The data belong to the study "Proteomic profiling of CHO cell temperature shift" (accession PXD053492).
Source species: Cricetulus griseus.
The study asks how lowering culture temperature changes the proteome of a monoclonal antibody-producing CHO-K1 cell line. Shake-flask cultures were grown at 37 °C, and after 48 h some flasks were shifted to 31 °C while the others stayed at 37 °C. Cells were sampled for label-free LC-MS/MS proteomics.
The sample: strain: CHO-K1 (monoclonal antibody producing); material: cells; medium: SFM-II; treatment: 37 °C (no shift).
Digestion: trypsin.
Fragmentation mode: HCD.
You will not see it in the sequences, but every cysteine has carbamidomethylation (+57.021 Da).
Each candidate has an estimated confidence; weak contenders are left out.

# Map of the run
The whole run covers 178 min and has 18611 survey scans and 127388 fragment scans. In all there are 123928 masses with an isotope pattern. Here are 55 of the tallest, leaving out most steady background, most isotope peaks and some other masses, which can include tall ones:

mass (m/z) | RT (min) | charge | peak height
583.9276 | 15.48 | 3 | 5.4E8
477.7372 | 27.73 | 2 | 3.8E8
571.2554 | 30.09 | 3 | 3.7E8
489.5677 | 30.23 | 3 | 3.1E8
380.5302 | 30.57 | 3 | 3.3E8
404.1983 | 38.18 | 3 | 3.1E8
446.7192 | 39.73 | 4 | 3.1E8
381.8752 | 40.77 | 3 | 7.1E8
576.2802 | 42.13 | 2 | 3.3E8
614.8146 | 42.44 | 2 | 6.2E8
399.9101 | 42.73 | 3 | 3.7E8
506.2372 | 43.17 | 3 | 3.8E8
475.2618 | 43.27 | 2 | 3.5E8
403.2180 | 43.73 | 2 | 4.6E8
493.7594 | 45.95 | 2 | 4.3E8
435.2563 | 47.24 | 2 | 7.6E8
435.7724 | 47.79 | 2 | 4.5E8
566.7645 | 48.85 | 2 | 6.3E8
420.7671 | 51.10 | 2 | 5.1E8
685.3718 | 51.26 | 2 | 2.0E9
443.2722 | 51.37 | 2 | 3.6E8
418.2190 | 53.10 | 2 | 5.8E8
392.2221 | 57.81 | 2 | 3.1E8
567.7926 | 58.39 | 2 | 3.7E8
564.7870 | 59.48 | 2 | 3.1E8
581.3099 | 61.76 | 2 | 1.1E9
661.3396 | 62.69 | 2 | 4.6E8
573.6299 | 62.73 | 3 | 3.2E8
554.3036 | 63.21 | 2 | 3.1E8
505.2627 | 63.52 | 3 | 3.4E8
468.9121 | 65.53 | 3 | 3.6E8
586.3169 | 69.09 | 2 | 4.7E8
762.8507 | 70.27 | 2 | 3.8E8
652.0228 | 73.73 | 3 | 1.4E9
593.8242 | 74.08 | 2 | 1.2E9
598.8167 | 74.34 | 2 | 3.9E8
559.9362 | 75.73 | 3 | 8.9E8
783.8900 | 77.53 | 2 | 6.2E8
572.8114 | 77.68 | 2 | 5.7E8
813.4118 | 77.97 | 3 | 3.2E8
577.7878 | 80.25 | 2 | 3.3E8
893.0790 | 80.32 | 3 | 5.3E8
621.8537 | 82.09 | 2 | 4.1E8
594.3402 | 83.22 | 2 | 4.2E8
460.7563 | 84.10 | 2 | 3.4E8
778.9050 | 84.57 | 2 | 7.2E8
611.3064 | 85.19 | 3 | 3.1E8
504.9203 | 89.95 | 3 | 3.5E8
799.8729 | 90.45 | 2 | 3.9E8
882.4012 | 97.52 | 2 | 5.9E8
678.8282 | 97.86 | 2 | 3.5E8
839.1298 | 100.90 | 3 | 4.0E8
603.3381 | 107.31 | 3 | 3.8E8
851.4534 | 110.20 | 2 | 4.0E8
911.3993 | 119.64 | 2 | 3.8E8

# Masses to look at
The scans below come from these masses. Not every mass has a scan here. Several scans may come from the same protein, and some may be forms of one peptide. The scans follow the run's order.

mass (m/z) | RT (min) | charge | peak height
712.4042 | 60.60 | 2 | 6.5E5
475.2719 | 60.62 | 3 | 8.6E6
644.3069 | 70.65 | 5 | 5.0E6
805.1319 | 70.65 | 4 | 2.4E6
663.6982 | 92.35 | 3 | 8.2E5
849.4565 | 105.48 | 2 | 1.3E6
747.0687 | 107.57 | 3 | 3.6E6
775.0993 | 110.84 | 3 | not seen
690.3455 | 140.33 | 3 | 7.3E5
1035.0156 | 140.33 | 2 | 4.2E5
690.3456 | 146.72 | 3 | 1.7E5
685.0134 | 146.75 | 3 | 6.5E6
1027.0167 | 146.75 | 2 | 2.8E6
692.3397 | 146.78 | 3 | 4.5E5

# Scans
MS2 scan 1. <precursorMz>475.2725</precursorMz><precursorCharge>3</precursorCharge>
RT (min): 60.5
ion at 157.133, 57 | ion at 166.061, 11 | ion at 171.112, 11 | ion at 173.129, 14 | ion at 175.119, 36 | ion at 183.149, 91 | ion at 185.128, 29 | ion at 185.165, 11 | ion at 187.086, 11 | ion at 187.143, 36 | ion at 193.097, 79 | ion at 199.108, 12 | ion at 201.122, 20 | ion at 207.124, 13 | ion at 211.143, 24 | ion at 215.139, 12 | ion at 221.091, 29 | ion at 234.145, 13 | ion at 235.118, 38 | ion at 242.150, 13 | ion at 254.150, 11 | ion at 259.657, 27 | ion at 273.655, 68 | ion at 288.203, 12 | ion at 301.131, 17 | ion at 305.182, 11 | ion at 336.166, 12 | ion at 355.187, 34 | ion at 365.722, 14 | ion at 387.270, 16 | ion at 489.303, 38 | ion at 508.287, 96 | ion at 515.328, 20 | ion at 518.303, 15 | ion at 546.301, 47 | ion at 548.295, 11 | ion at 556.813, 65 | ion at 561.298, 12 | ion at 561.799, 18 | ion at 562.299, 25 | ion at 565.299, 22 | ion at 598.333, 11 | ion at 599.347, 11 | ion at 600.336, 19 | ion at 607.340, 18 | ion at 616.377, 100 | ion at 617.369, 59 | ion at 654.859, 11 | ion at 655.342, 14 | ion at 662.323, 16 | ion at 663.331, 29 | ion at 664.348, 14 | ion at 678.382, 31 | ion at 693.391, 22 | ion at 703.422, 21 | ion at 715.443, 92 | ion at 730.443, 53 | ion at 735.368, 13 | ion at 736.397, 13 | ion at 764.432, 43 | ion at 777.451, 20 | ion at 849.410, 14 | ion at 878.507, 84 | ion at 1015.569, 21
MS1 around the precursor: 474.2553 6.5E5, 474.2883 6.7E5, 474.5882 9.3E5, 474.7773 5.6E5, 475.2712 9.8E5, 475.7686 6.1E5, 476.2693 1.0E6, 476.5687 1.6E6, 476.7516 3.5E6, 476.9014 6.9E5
Proposed peptides: {"PITPHYVTQVIR": "high, 99%"}
Protein: Multifunctional protein CAD (I79_002575, G3GXT2)
Fragment annotation: 171.112 is TP-CO internal; 173.129 is VT-CO internal; 175.119 is y(1); 183.149 is a(2); 187.143 is IT-CO internal; 199.108 is TP internal; 201.122 is VT internal; 207.124 is PH-CO internal; 211.143 is b(2); 215.139 is IT internal; 235.118 is PH internal; 273.655 is b(5)++; 288.203 is y(2); 301.131 is HY internal; 336.166 is TPH internal; 355.187 is b(6)++; 387.270 is y(3); 508.287 is y(8)++; 515.328 is y(4); 546.301 is b(5); 548.295 is y(9)-NH3++; 556.813 is y(9)++; 598.333 is y(10)-H2O++; 599.347 is y(5)-NH3; 607.340 is y(10)++; 616.377 is y(5); 715.443 is y(6); 878.507 is y(7); 1015.569 is y(8)

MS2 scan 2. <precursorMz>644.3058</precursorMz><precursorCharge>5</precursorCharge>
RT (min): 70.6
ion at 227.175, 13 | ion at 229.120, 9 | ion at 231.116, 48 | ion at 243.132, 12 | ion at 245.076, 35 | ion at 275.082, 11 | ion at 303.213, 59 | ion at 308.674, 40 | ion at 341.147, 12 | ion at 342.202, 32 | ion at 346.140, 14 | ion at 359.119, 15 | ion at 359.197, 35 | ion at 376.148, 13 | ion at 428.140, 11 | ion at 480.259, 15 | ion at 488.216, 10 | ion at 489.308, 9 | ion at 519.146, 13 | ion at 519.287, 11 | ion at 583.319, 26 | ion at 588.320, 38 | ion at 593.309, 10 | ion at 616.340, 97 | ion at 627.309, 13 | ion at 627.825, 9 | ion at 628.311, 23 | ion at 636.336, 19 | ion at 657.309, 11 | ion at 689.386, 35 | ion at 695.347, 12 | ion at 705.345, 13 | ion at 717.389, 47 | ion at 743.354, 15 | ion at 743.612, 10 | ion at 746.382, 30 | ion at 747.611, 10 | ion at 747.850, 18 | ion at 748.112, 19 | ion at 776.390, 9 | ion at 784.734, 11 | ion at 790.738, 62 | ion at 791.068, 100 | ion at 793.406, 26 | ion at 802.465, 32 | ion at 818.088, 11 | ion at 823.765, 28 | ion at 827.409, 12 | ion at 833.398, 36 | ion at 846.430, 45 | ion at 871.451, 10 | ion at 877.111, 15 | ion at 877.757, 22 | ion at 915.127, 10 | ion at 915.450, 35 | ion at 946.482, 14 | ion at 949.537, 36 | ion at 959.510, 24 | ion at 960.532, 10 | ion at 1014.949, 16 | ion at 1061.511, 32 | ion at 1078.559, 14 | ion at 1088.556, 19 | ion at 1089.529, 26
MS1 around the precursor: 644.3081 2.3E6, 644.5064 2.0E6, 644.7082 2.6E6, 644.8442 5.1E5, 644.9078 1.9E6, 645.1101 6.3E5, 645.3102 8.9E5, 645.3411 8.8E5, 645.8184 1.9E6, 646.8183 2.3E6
Proposed peptides: {"MVDENCVGFDHTVKPVSDVELETPTDKR": "high, 99%"}
Protein: Multifunctional protein CAD (I79_002575, G3GXT2)
Fragment annotation: 231.116 is b(2); 303.213 is y(2); 308.674 is y(5)++; 342.202 is VEL internal; 346.140 is b(3); 359.119 is DEN internal; 359.197 is y(6)++; 480.259 is y(8)++; 519.146 is DENC internal; 519.287 is y(4); 616.340 is y(5); 695.347 is y(12)++; 717.389 is y(6); 790.738 is y(21)+++; 791.068 is y(21)+++ isotope; 793.406 is y(14)++; 823.765 is y(22)+++; 846.430 is y(7); 877.111 is y(23)+++; 959.510 is y(8); 1088.556 is y(9)

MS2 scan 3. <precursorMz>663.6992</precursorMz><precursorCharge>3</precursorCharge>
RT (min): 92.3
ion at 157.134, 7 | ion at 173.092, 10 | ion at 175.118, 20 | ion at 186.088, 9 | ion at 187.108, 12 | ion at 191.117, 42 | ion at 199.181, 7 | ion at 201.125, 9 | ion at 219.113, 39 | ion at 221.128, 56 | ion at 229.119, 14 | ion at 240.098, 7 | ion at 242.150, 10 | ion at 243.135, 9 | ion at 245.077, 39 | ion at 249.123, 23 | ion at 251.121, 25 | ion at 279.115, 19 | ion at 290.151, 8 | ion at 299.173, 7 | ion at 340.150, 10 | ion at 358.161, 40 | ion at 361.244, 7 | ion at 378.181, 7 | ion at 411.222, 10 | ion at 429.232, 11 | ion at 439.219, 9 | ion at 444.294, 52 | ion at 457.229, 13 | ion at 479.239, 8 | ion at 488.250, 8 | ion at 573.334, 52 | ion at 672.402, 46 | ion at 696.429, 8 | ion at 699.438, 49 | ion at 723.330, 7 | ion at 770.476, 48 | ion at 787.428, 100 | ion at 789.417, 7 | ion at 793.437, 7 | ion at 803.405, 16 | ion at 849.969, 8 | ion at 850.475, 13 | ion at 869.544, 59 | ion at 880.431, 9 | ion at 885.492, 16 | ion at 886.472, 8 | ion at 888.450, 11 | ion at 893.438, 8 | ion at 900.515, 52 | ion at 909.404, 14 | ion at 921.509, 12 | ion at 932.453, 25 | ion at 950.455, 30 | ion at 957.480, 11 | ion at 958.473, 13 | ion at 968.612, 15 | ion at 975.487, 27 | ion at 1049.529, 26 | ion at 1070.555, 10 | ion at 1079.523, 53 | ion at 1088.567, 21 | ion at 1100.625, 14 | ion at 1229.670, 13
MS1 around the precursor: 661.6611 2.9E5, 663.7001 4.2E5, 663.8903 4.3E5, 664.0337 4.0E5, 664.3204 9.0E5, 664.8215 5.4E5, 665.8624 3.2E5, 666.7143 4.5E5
Proposed peptides: no reliable match
Some peaks fit a peptide that may have been co-isolated: EDLVVAPAGITLK, charge 2, m/z 663.38; its peaks: 245.077 is b(2); 358.161 is b(3); 361.244 is y(3); 457.229 is b(4); 699.438 is y(7); 770.476 is y(8); 869.544 is y(9); 968.612 is y(10)

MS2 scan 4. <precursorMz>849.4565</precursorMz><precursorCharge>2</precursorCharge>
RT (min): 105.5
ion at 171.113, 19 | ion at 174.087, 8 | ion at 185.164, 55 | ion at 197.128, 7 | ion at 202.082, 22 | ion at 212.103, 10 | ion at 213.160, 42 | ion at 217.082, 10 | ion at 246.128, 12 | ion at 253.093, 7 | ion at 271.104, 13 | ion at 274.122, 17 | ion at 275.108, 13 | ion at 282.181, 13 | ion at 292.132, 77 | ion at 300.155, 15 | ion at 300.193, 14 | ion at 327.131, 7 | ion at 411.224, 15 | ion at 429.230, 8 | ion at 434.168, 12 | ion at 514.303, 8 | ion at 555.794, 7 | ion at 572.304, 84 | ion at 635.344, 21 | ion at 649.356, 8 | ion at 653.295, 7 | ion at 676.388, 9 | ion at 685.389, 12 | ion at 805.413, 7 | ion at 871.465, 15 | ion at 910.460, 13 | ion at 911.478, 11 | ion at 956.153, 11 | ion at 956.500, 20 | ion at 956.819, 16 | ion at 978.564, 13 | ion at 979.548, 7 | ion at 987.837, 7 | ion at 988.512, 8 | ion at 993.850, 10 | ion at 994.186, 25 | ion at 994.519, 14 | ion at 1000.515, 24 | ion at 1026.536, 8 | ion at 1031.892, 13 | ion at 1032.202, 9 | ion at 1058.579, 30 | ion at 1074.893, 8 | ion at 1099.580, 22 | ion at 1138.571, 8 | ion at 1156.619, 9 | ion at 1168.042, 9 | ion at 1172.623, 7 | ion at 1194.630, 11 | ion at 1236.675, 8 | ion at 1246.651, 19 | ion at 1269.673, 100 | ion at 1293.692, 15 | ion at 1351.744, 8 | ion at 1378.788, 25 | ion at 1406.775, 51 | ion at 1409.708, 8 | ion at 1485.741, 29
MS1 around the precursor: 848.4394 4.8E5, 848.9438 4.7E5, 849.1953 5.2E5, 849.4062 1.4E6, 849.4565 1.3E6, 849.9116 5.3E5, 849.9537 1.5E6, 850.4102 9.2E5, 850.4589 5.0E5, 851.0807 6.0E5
Proposed peptides: {"VLSEPNPRPVFGICL": "high, 99%"}
Protein: Multifunctional protein CAD (I79_002575, G3GXT2)
Fragment annotation: 171.113 is GI internal; 185.164 is a(2); 197.128 is PV internal; 212.103 is PN internal; 213.160 is b(2); 217.082 is SE internal; 274.122 is y(2)-H2O; 282.181 is b(3)-H2O; 292.132 is y(2); 300.193 is b(3); 411.224 is b(4)-H2O; 429.230 is b(4); 514.303 is PVFGI internal; 635.344 is y(11)++; 1058.579 is y(9); 1172.623 is y(10); 1236.675 is b(11); 1269.673 is y(11); 1293.692 is b(12); 1378.788 is a(13); 1406.775 is b(13); 1485.741 is y(13)

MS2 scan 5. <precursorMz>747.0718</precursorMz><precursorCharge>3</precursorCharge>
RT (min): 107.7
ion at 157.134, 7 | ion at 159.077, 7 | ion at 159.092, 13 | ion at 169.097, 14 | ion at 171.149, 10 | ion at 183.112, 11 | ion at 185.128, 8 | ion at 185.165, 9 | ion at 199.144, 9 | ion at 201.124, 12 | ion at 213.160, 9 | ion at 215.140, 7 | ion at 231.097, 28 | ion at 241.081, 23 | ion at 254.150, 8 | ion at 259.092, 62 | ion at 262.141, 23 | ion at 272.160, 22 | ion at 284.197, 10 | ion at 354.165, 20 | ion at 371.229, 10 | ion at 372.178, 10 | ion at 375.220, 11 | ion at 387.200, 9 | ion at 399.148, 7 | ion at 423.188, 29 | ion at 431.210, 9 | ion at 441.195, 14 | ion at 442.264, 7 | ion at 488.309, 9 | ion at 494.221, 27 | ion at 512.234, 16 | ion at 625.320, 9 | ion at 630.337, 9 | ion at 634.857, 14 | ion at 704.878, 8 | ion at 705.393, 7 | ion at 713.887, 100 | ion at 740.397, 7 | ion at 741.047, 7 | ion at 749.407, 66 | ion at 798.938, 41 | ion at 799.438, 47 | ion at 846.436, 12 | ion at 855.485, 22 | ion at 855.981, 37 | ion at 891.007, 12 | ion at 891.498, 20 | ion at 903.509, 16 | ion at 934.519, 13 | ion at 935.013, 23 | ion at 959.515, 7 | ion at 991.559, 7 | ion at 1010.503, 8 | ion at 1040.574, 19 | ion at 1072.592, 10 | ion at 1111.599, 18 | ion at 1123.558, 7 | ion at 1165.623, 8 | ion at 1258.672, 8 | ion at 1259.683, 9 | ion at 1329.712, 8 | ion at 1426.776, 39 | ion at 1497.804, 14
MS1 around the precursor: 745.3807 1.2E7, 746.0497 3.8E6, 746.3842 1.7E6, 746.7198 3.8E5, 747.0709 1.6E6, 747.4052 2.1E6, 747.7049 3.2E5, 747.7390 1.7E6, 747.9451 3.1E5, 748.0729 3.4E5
Proposed peptides: {"EELSALVAPAFAHTSQVLIDK": "high, 99%"}
Protein: Multifunctional protein CAD (I79_002575, G3GXT2)
Fragment annotation: 157.134 is AL-CO internal; 159.077 is SA internal; 169.097 is AP internal; 183.112 is LS-H2O internal; 185.128 is AL internal; 185.165 is LV-CO internal; 201.124 is LS internal; 213.160 is LV internal; 231.097 is a(2); 241.081 is b(2)-H2O; 254.150 is LSA-H2O internal; 259.092 is b(2); 262.141 is y(2); 272.160 is LSA internal; 284.197 is ALV internal; 354.165 is b(3)-H2O; 371.229 is SALV internal; 372.178 is b(3); 375.220 is y(3); 387.200 is APAF internal; 441.195 is b(4)-H2O; 488.309 is y(4); 512.234 is b(5)-H2O; 625.320 is b(6)-H2O; 704.878 is y(13)-H2O++; 713.887 is y(13)++; 740.397 is y(14)-H2O++; 749.407 is y(14)++; 798.938 is y(15)++; 799.438 is y(15)++ isotope; 855.485 is y(16)++; 855.981 is y(16)++ isotope; 891.007 is y(17)++; 903.509 is y(8); 934.519 is y(18)++; 935.013 is y(18)++ isotope; 1040.574 is y(9); 1111.599 is y(10); 1258.672 is y(11); 1259.683 is y(11) isotope; 1329.712 is y(12); 1426.776 is y(13); 1497.804 is y(14)

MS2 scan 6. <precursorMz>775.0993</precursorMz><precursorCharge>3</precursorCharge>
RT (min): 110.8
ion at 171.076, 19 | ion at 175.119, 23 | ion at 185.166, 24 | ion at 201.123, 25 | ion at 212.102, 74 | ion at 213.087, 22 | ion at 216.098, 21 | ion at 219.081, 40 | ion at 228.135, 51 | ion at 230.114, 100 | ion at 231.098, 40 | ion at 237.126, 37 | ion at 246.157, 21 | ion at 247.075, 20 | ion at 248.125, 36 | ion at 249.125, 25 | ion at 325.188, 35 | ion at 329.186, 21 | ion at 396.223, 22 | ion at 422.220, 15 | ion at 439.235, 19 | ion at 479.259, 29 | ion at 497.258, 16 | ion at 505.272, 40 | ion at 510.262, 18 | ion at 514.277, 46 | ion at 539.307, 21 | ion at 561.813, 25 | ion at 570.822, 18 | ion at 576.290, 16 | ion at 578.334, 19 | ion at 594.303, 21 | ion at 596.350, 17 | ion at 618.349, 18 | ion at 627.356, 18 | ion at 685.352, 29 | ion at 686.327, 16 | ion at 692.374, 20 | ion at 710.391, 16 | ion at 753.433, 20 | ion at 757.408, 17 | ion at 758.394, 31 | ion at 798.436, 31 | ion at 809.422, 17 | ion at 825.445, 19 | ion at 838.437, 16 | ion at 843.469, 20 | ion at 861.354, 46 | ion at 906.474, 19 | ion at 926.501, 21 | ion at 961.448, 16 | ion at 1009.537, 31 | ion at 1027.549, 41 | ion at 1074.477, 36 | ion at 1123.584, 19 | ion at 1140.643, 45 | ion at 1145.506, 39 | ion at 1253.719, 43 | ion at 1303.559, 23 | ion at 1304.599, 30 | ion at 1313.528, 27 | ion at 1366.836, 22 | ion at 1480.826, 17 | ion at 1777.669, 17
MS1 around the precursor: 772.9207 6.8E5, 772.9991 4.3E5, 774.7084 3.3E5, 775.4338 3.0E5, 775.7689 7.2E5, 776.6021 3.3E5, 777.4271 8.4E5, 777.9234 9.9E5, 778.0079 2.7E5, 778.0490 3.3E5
Proposed peptides: {"ALKEENIQTLLINPNIATVQT": "fairly high, 90%"}
Protein: Multifunctional protein CAD (I79_002575, G3GXT2)
Fragment annotation: 230.114 is y(2)-H2O; 231.098 is y(2)-NH3; 248.125 is y(2); 325.188 is INP internal; 329.186 is y(3)-H2O; 439.235 is INPN internal; 505.272 is b(9)-H2O++; 514.277 is b(9)++; 561.813 is b(10)-H2O++; 570.822 is b(10)++; 618.349 is b(11)-H2O++; 627.356 is b(11)++; 685.352 is b(6); 798.436 is b(7); 825.445 is y(8)-H2O; 843.469 is y(8); 926.501 is b(8); 1009.537 is b(9)-H2O; 1027.549 is b(9); 1123.584 is b(10)-NH3; 1140.643 is b(10); 1253.719 is b(11); 1480.826 is b(13)

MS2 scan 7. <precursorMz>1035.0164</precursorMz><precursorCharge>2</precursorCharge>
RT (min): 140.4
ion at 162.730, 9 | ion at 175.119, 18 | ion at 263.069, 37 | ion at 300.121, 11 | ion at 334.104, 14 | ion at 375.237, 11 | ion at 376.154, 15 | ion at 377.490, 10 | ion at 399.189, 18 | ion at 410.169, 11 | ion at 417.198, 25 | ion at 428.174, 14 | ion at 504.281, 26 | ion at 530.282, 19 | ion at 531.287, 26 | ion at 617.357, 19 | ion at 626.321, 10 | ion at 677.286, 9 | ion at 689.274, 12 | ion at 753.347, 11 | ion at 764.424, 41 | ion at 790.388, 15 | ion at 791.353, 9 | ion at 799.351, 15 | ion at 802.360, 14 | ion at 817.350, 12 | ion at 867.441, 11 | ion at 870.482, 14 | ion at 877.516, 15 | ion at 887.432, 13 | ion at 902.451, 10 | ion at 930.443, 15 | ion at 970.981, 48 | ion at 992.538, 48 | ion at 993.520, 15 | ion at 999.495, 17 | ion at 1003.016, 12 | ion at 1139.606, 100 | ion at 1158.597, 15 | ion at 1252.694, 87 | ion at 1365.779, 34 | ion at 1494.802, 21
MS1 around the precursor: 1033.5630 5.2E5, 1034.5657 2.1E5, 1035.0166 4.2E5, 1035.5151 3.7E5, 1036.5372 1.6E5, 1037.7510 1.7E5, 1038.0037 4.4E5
Proposed peptides: {"AGPSDM[Oxidation]ELLFDIFLETVR": "high, 99%"}
Protein: Multifunctional protein CAD (I79_002575, G3GXT2)
Fragment annotation: 175.119 is y(1); 263.069 is DM[Oxidation] internal; 300.121 is PSD internal; 375.237 is y(3); 410.169 is b(5)-H2O; 428.174 is b(5); 504.281 is y(4); 617.357 is y(5); 689.274 is PSDM[Oxidation]EL internal; 764.424 is y(6); 817.350 is b(8); 877.516 is y(7); 970.981 is y(16)++; 992.538 is y(8); 999.495 is y(17)++; 1003.016 is parent-CH4SO++; 1139.606 is y(9); 1252.694 is y(10); 1365.779 is y(11); 1494.802 is y(12)

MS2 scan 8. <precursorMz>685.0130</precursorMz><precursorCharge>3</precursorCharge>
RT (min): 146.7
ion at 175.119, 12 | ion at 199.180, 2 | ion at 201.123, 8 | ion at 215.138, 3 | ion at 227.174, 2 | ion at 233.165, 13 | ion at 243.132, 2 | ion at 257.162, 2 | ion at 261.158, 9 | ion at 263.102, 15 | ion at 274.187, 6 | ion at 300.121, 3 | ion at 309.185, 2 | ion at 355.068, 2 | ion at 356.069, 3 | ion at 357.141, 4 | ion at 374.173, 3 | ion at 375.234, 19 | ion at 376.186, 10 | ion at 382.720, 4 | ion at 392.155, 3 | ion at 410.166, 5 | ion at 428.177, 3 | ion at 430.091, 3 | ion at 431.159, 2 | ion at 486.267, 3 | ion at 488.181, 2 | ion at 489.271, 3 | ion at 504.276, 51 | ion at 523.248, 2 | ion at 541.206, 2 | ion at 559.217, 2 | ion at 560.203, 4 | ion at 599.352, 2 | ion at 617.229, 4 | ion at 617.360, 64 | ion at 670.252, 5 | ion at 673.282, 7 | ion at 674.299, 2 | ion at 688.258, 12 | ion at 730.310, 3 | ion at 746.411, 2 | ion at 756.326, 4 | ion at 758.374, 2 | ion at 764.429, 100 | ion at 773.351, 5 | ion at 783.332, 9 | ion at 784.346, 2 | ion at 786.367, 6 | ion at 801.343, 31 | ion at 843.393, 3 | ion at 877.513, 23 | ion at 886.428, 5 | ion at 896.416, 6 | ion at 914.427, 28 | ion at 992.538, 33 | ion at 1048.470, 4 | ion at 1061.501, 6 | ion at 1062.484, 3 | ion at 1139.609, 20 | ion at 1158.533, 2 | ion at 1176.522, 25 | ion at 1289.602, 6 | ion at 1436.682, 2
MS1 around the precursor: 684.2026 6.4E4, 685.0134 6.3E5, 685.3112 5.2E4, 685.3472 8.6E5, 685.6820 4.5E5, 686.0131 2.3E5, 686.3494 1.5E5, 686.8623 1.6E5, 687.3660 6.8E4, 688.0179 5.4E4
Against scan 7, this peptide measures about 16.00 Da lighter. Recurring here: scan 7's y(1), y(3), y(4), y(5), y(6), y(7), y(8) and y(9). Moved by the same mass: scan 7's b(8) to 801.343.
Proposed peptides: {"AGPSDMELLFDIFLETVR": "high, 99%"}
Protein: Multifunctional protein CAD (I79_002575, G3GXT2)
Fragment annotation: 175.119 is y(1); 199.180 is LL-CO internal; 201.123 is TV internal; 215.138 is EL-CO internal; 227.174 is LL internal; 233.165 is LF-CO internal; 243.132 is EL internal; 257.162 is y(2)-NH3; 261.158 is LF internal; 263.102 is FD internal; 274.187 is y(2); 300.121 is PSD internal; 309.185 is y(5)++; 357.141 is GPSD internal; 374.173 is MEL internal; 375.234 is y(3); 376.186 is LFD internal; 382.720 is y(6)++; 410.166 is b(5)-H2O; 428.177 is b(5); 431.159 is PSDM internal; 486.267 is y(4)-H2O; 489.271 is LLFD internal; 504.276 is y(4); 541.206 is b(6)-H2O; 559.217 is b(6); 560.203 is PSDME internal; 599.352 is y(5)-H2O; 617.360 is y(5); 670.252 is b(7)-H2O; 673.282 is PSDMEL internal; 688.258 is b(7); 764.429 is y(6); 773.351 is a(8); 783.332 is b(8)-H2O; 801.343 is b(8); 877.513 is y(7); 886.428 is a(9); 896.416 is b(9)-H2O; 914.427 is b(9); 992.538 is y(8); 1061.501 is b(10); 1139.609 is y(9); 1176.522 is b(11); 1289.602 is b(12); 1436.682 is b(13)

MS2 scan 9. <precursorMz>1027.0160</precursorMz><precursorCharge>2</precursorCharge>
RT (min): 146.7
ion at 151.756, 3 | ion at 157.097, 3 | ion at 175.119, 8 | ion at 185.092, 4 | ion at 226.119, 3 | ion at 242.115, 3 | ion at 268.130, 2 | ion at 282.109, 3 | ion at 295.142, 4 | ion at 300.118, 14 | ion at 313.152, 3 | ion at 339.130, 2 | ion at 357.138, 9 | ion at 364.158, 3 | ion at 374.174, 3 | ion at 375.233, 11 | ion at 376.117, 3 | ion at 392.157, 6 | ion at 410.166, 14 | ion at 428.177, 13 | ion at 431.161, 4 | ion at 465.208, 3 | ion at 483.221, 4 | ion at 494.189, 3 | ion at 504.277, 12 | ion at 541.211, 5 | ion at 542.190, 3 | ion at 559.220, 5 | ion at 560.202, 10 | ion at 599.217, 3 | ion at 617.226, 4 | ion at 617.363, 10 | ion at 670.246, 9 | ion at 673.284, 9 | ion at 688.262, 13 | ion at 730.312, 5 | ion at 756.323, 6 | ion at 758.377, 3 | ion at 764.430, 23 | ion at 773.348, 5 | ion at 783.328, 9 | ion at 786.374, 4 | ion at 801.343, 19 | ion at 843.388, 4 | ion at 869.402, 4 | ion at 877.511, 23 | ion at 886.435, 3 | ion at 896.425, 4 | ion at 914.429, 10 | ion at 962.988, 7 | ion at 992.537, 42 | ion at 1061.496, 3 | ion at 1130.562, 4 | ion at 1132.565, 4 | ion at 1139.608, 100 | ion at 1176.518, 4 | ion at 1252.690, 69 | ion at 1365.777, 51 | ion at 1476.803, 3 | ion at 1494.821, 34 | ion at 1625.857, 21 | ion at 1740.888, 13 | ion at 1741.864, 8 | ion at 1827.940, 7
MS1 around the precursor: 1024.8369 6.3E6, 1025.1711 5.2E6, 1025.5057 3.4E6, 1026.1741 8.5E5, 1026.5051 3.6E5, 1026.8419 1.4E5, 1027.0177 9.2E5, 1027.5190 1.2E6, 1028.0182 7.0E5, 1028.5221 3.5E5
Same neutral mass as scan 8, at another charge and at about the same time. The peaks in common include scan 8's y(1), y(3), y(4), y(5), y(6), y(7), y(8) and y(9).
Proposed peptides: {"AGPSDMELLFDIFLETVR": "high, 99%"}
Protein: Multifunctional protein CAD (I79_002575, G3GXT2)
Fragment annotation: 157.097 is PS-CO internal; 175.119 is y(1); 185.092 is PS internal; 226.119 is b(3); 242.115 is GPS internal; 282.109 is PSD-H2O internal; 295.142 is b(4)-H2O; 300.118 is PSD internal; 313.152 is b(4); 357.138 is GPSD internal; 374.174 is MEL internal; 375.233 is y(3); 376.117 is DME internal; 410.166 is b(5)-H2O; 428.177 is b(5); 431.161 is PSDM internal; 504.277 is y(4); 541.211 is b(6)-H2O; 559.220 is b(6); 560.202 is PSDME internal; 617.363 is y(5); 670.246 is b(7)-H2O; 673.284 is PSDMEL internal; 688.262 is b(7); 764.430 is y(6); 773.348 is a(8); 783.328 is b(8)-H2O; 801.343 is b(8); 877.511 is y(7); 886.435 is a(9); 896.425 is b(9)-H2O; 914.429 is b(9); 962.988 is y(16)++; 992.537 is y(8); 1061.496 is b(10); 1139.608 is y(9); 1176.518 is b(11); 1252.690 is y(10); 1365.777 is y(11); 1476.803 is y(12)-H2O; 1494.821 is y(12); 1625.857 is y(13); 1740.888 is y(14)

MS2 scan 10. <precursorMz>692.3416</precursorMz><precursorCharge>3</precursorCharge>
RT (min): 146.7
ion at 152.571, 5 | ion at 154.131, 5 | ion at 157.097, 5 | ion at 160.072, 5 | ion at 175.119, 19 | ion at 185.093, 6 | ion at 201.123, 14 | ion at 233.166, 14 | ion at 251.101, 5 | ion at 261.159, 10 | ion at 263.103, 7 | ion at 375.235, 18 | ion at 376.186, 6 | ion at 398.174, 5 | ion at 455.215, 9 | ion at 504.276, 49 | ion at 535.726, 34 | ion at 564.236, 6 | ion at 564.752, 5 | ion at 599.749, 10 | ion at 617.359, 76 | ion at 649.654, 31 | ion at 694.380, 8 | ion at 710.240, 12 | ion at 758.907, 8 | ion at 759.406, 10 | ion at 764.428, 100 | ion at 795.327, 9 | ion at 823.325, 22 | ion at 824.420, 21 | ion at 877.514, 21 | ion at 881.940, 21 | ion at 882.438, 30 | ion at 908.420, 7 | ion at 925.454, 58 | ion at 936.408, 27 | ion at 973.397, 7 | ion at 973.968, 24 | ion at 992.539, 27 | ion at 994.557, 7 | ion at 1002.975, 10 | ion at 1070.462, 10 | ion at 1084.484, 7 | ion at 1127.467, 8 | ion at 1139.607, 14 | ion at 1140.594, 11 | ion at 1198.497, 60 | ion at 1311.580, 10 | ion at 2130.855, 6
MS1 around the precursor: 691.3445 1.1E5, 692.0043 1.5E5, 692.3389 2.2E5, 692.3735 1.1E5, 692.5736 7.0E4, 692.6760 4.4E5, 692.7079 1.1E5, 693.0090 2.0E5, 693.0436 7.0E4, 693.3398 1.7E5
Compared with scan 9, the neutral mass is about 21.99 Da heavier. Shared peaks include scan 9's y(1), y(3), y(4), y(5), y(6), y(7), y(8) and y(9). Moved by the same mass, divided by the ion's charge: scan 9's b(7) to 710.240, b(8) to 823.325, b(9) to 936.408, b(11) to 1198.497, y(16)++ to 973.968.
Proposed peptides: {"AGPSDMELLFDIFLETVR plus a sodium ion in place of a proton (+21.982 Da), site not determined": "fairly high, 90%"}
Protein: Multifunctional protein CAD (I79_002575, G3GXT2)
Fragment annotation: 157.097 is PS-CO internal; 175.119 is y(1); 185.093 is PS internal; 201.123 is TV internal; 233.166 is LF-CO internal; 261.159 is LF internal; 263.103 is FD internal; 375.235 is y(3); 376.186 is LFD internal; 504.276 is y(4); 617.359 is y(5); 649.654 is y(16)+++; 710.240 is b(7); 758.907 is y(12)++; 759.406 is y(12)++ isotope; 764.428 is y(6); 795.327 is a(8); 823.325 is b(8); 824.420 is y(13)++; 877.514 is y(7); 881.940 is y(14)++; 882.438 is y(14)++ isotope; 925.454 is y(15)++; 936.408 is b(9); 973.968 is y(16)++; 992.539 is y(8); 1139.607 is y(9); 1198.497 is b(11); 1311.580 is b(12)

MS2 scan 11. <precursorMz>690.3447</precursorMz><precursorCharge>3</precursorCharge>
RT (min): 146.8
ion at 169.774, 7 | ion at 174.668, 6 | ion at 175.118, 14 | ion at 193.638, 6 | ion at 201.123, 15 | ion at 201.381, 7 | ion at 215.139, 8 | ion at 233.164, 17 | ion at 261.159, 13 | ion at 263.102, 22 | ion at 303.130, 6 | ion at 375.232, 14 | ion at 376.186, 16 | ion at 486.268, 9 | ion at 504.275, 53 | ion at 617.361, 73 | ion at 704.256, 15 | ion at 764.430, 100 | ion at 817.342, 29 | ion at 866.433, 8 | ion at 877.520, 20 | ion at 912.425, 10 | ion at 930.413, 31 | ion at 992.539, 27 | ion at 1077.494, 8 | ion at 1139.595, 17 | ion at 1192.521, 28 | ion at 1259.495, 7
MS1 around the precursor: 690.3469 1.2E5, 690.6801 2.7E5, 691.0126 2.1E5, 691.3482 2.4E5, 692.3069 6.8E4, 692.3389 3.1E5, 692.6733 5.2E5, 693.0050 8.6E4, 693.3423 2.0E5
Same neutral mass as scan 7, at another charge, but 6 min later. Shared peaks include that scan's y(1), y(3), y(4), y(5), y(6), y(7), y(8) and y(9).
Proposed peptides: {"AGPSDM[Oxidation]ELLFDIFLETVR": "high, 99%"}
Protein: Multifunctional protein CAD (I79_002575, G3GXT2)
Fragment annotation: 175.118 is y(1); 201.123 is TV internal; 233.164 is LF-CO internal; 261.159 is LF internal; 263.102 is FD internal; 375.232 is y(3); 376.186 is LFD internal; 486.268 is y(4)-H2O; 504.275 is y(4); 617.361 is y(5); 704.256 is b(7); 764.430 is y(6); 817.342 is b(8); 877.520 is y(7); 912.425 is b(9)-H2O; 930.413 is b(9); 992.539 is y(8); 1077.494 is b(10); 1139.595 is y(9); 1192.521 is b(11)

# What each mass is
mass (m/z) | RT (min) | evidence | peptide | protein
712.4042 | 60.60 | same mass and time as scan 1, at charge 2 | PITPHYVTQVIR | Multifunctional protein CAD (G3GXT2)
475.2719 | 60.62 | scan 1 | PITPHYVTQVIR | Multifunctional protein CAD (G3GXT2)
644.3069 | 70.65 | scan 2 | MVDENCVGFDHTVKPVSDVELETPTDKR | Multifunctional protein CAD (G3GXT2)
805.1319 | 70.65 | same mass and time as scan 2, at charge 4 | MVDENCVGFDHTVKPVSDVELETPTDKR | Multifunctional protein CAD (G3GXT2)
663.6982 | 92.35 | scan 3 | unknown | -
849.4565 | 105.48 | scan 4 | VLSEPNPRPVFGICL | Multifunctional protein CAD (G3GXT2)
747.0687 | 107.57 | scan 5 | EELSALVAPAFAHTSQVLIDK | Multifunctional protein CAD (G3GXT2)
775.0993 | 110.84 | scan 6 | ALKEENIQTLLINPNIATVQT | Multifunctional protein CAD (G3GXT2)
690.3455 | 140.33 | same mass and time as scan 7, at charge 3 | AGPSDM[Oxidation]ELLFDIFLETVR | Multifunctional protein CAD (G3GXT2)
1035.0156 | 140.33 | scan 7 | AGPSDM[Oxidation]ELLFDIFLETVR | Multifunctional protein CAD (G3GXT2)
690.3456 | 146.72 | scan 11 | AGPSDM[Oxidation]ELLFDIFLETVR | Multifunctional protein CAD (G3GXT2)
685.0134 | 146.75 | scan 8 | AGPSDMELLFDIFLETVR | Multifunctional protein CAD (G3GXT2)
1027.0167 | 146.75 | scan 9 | AGPSDMELLFDIFLETVR | Multifunctional protein CAD (G3GXT2)
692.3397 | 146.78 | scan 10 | AGPSDMELLFDIFLETVR with a sodium ion in place of a proton (+21.982 Da) (unlocalised) | Multifunctional protein CAD (G3GXT2)

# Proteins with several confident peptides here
- Scans 1, 2, 4, 5, 6, 7, 8, 9, 10 and 11: 6 peptides of Multifunctional protein CAD (I79_002575, G3GXT2). These scans cover residues 239-253, 341-358, 422-442, 454-465, 572-592 and 782-809 of its 2225 residues.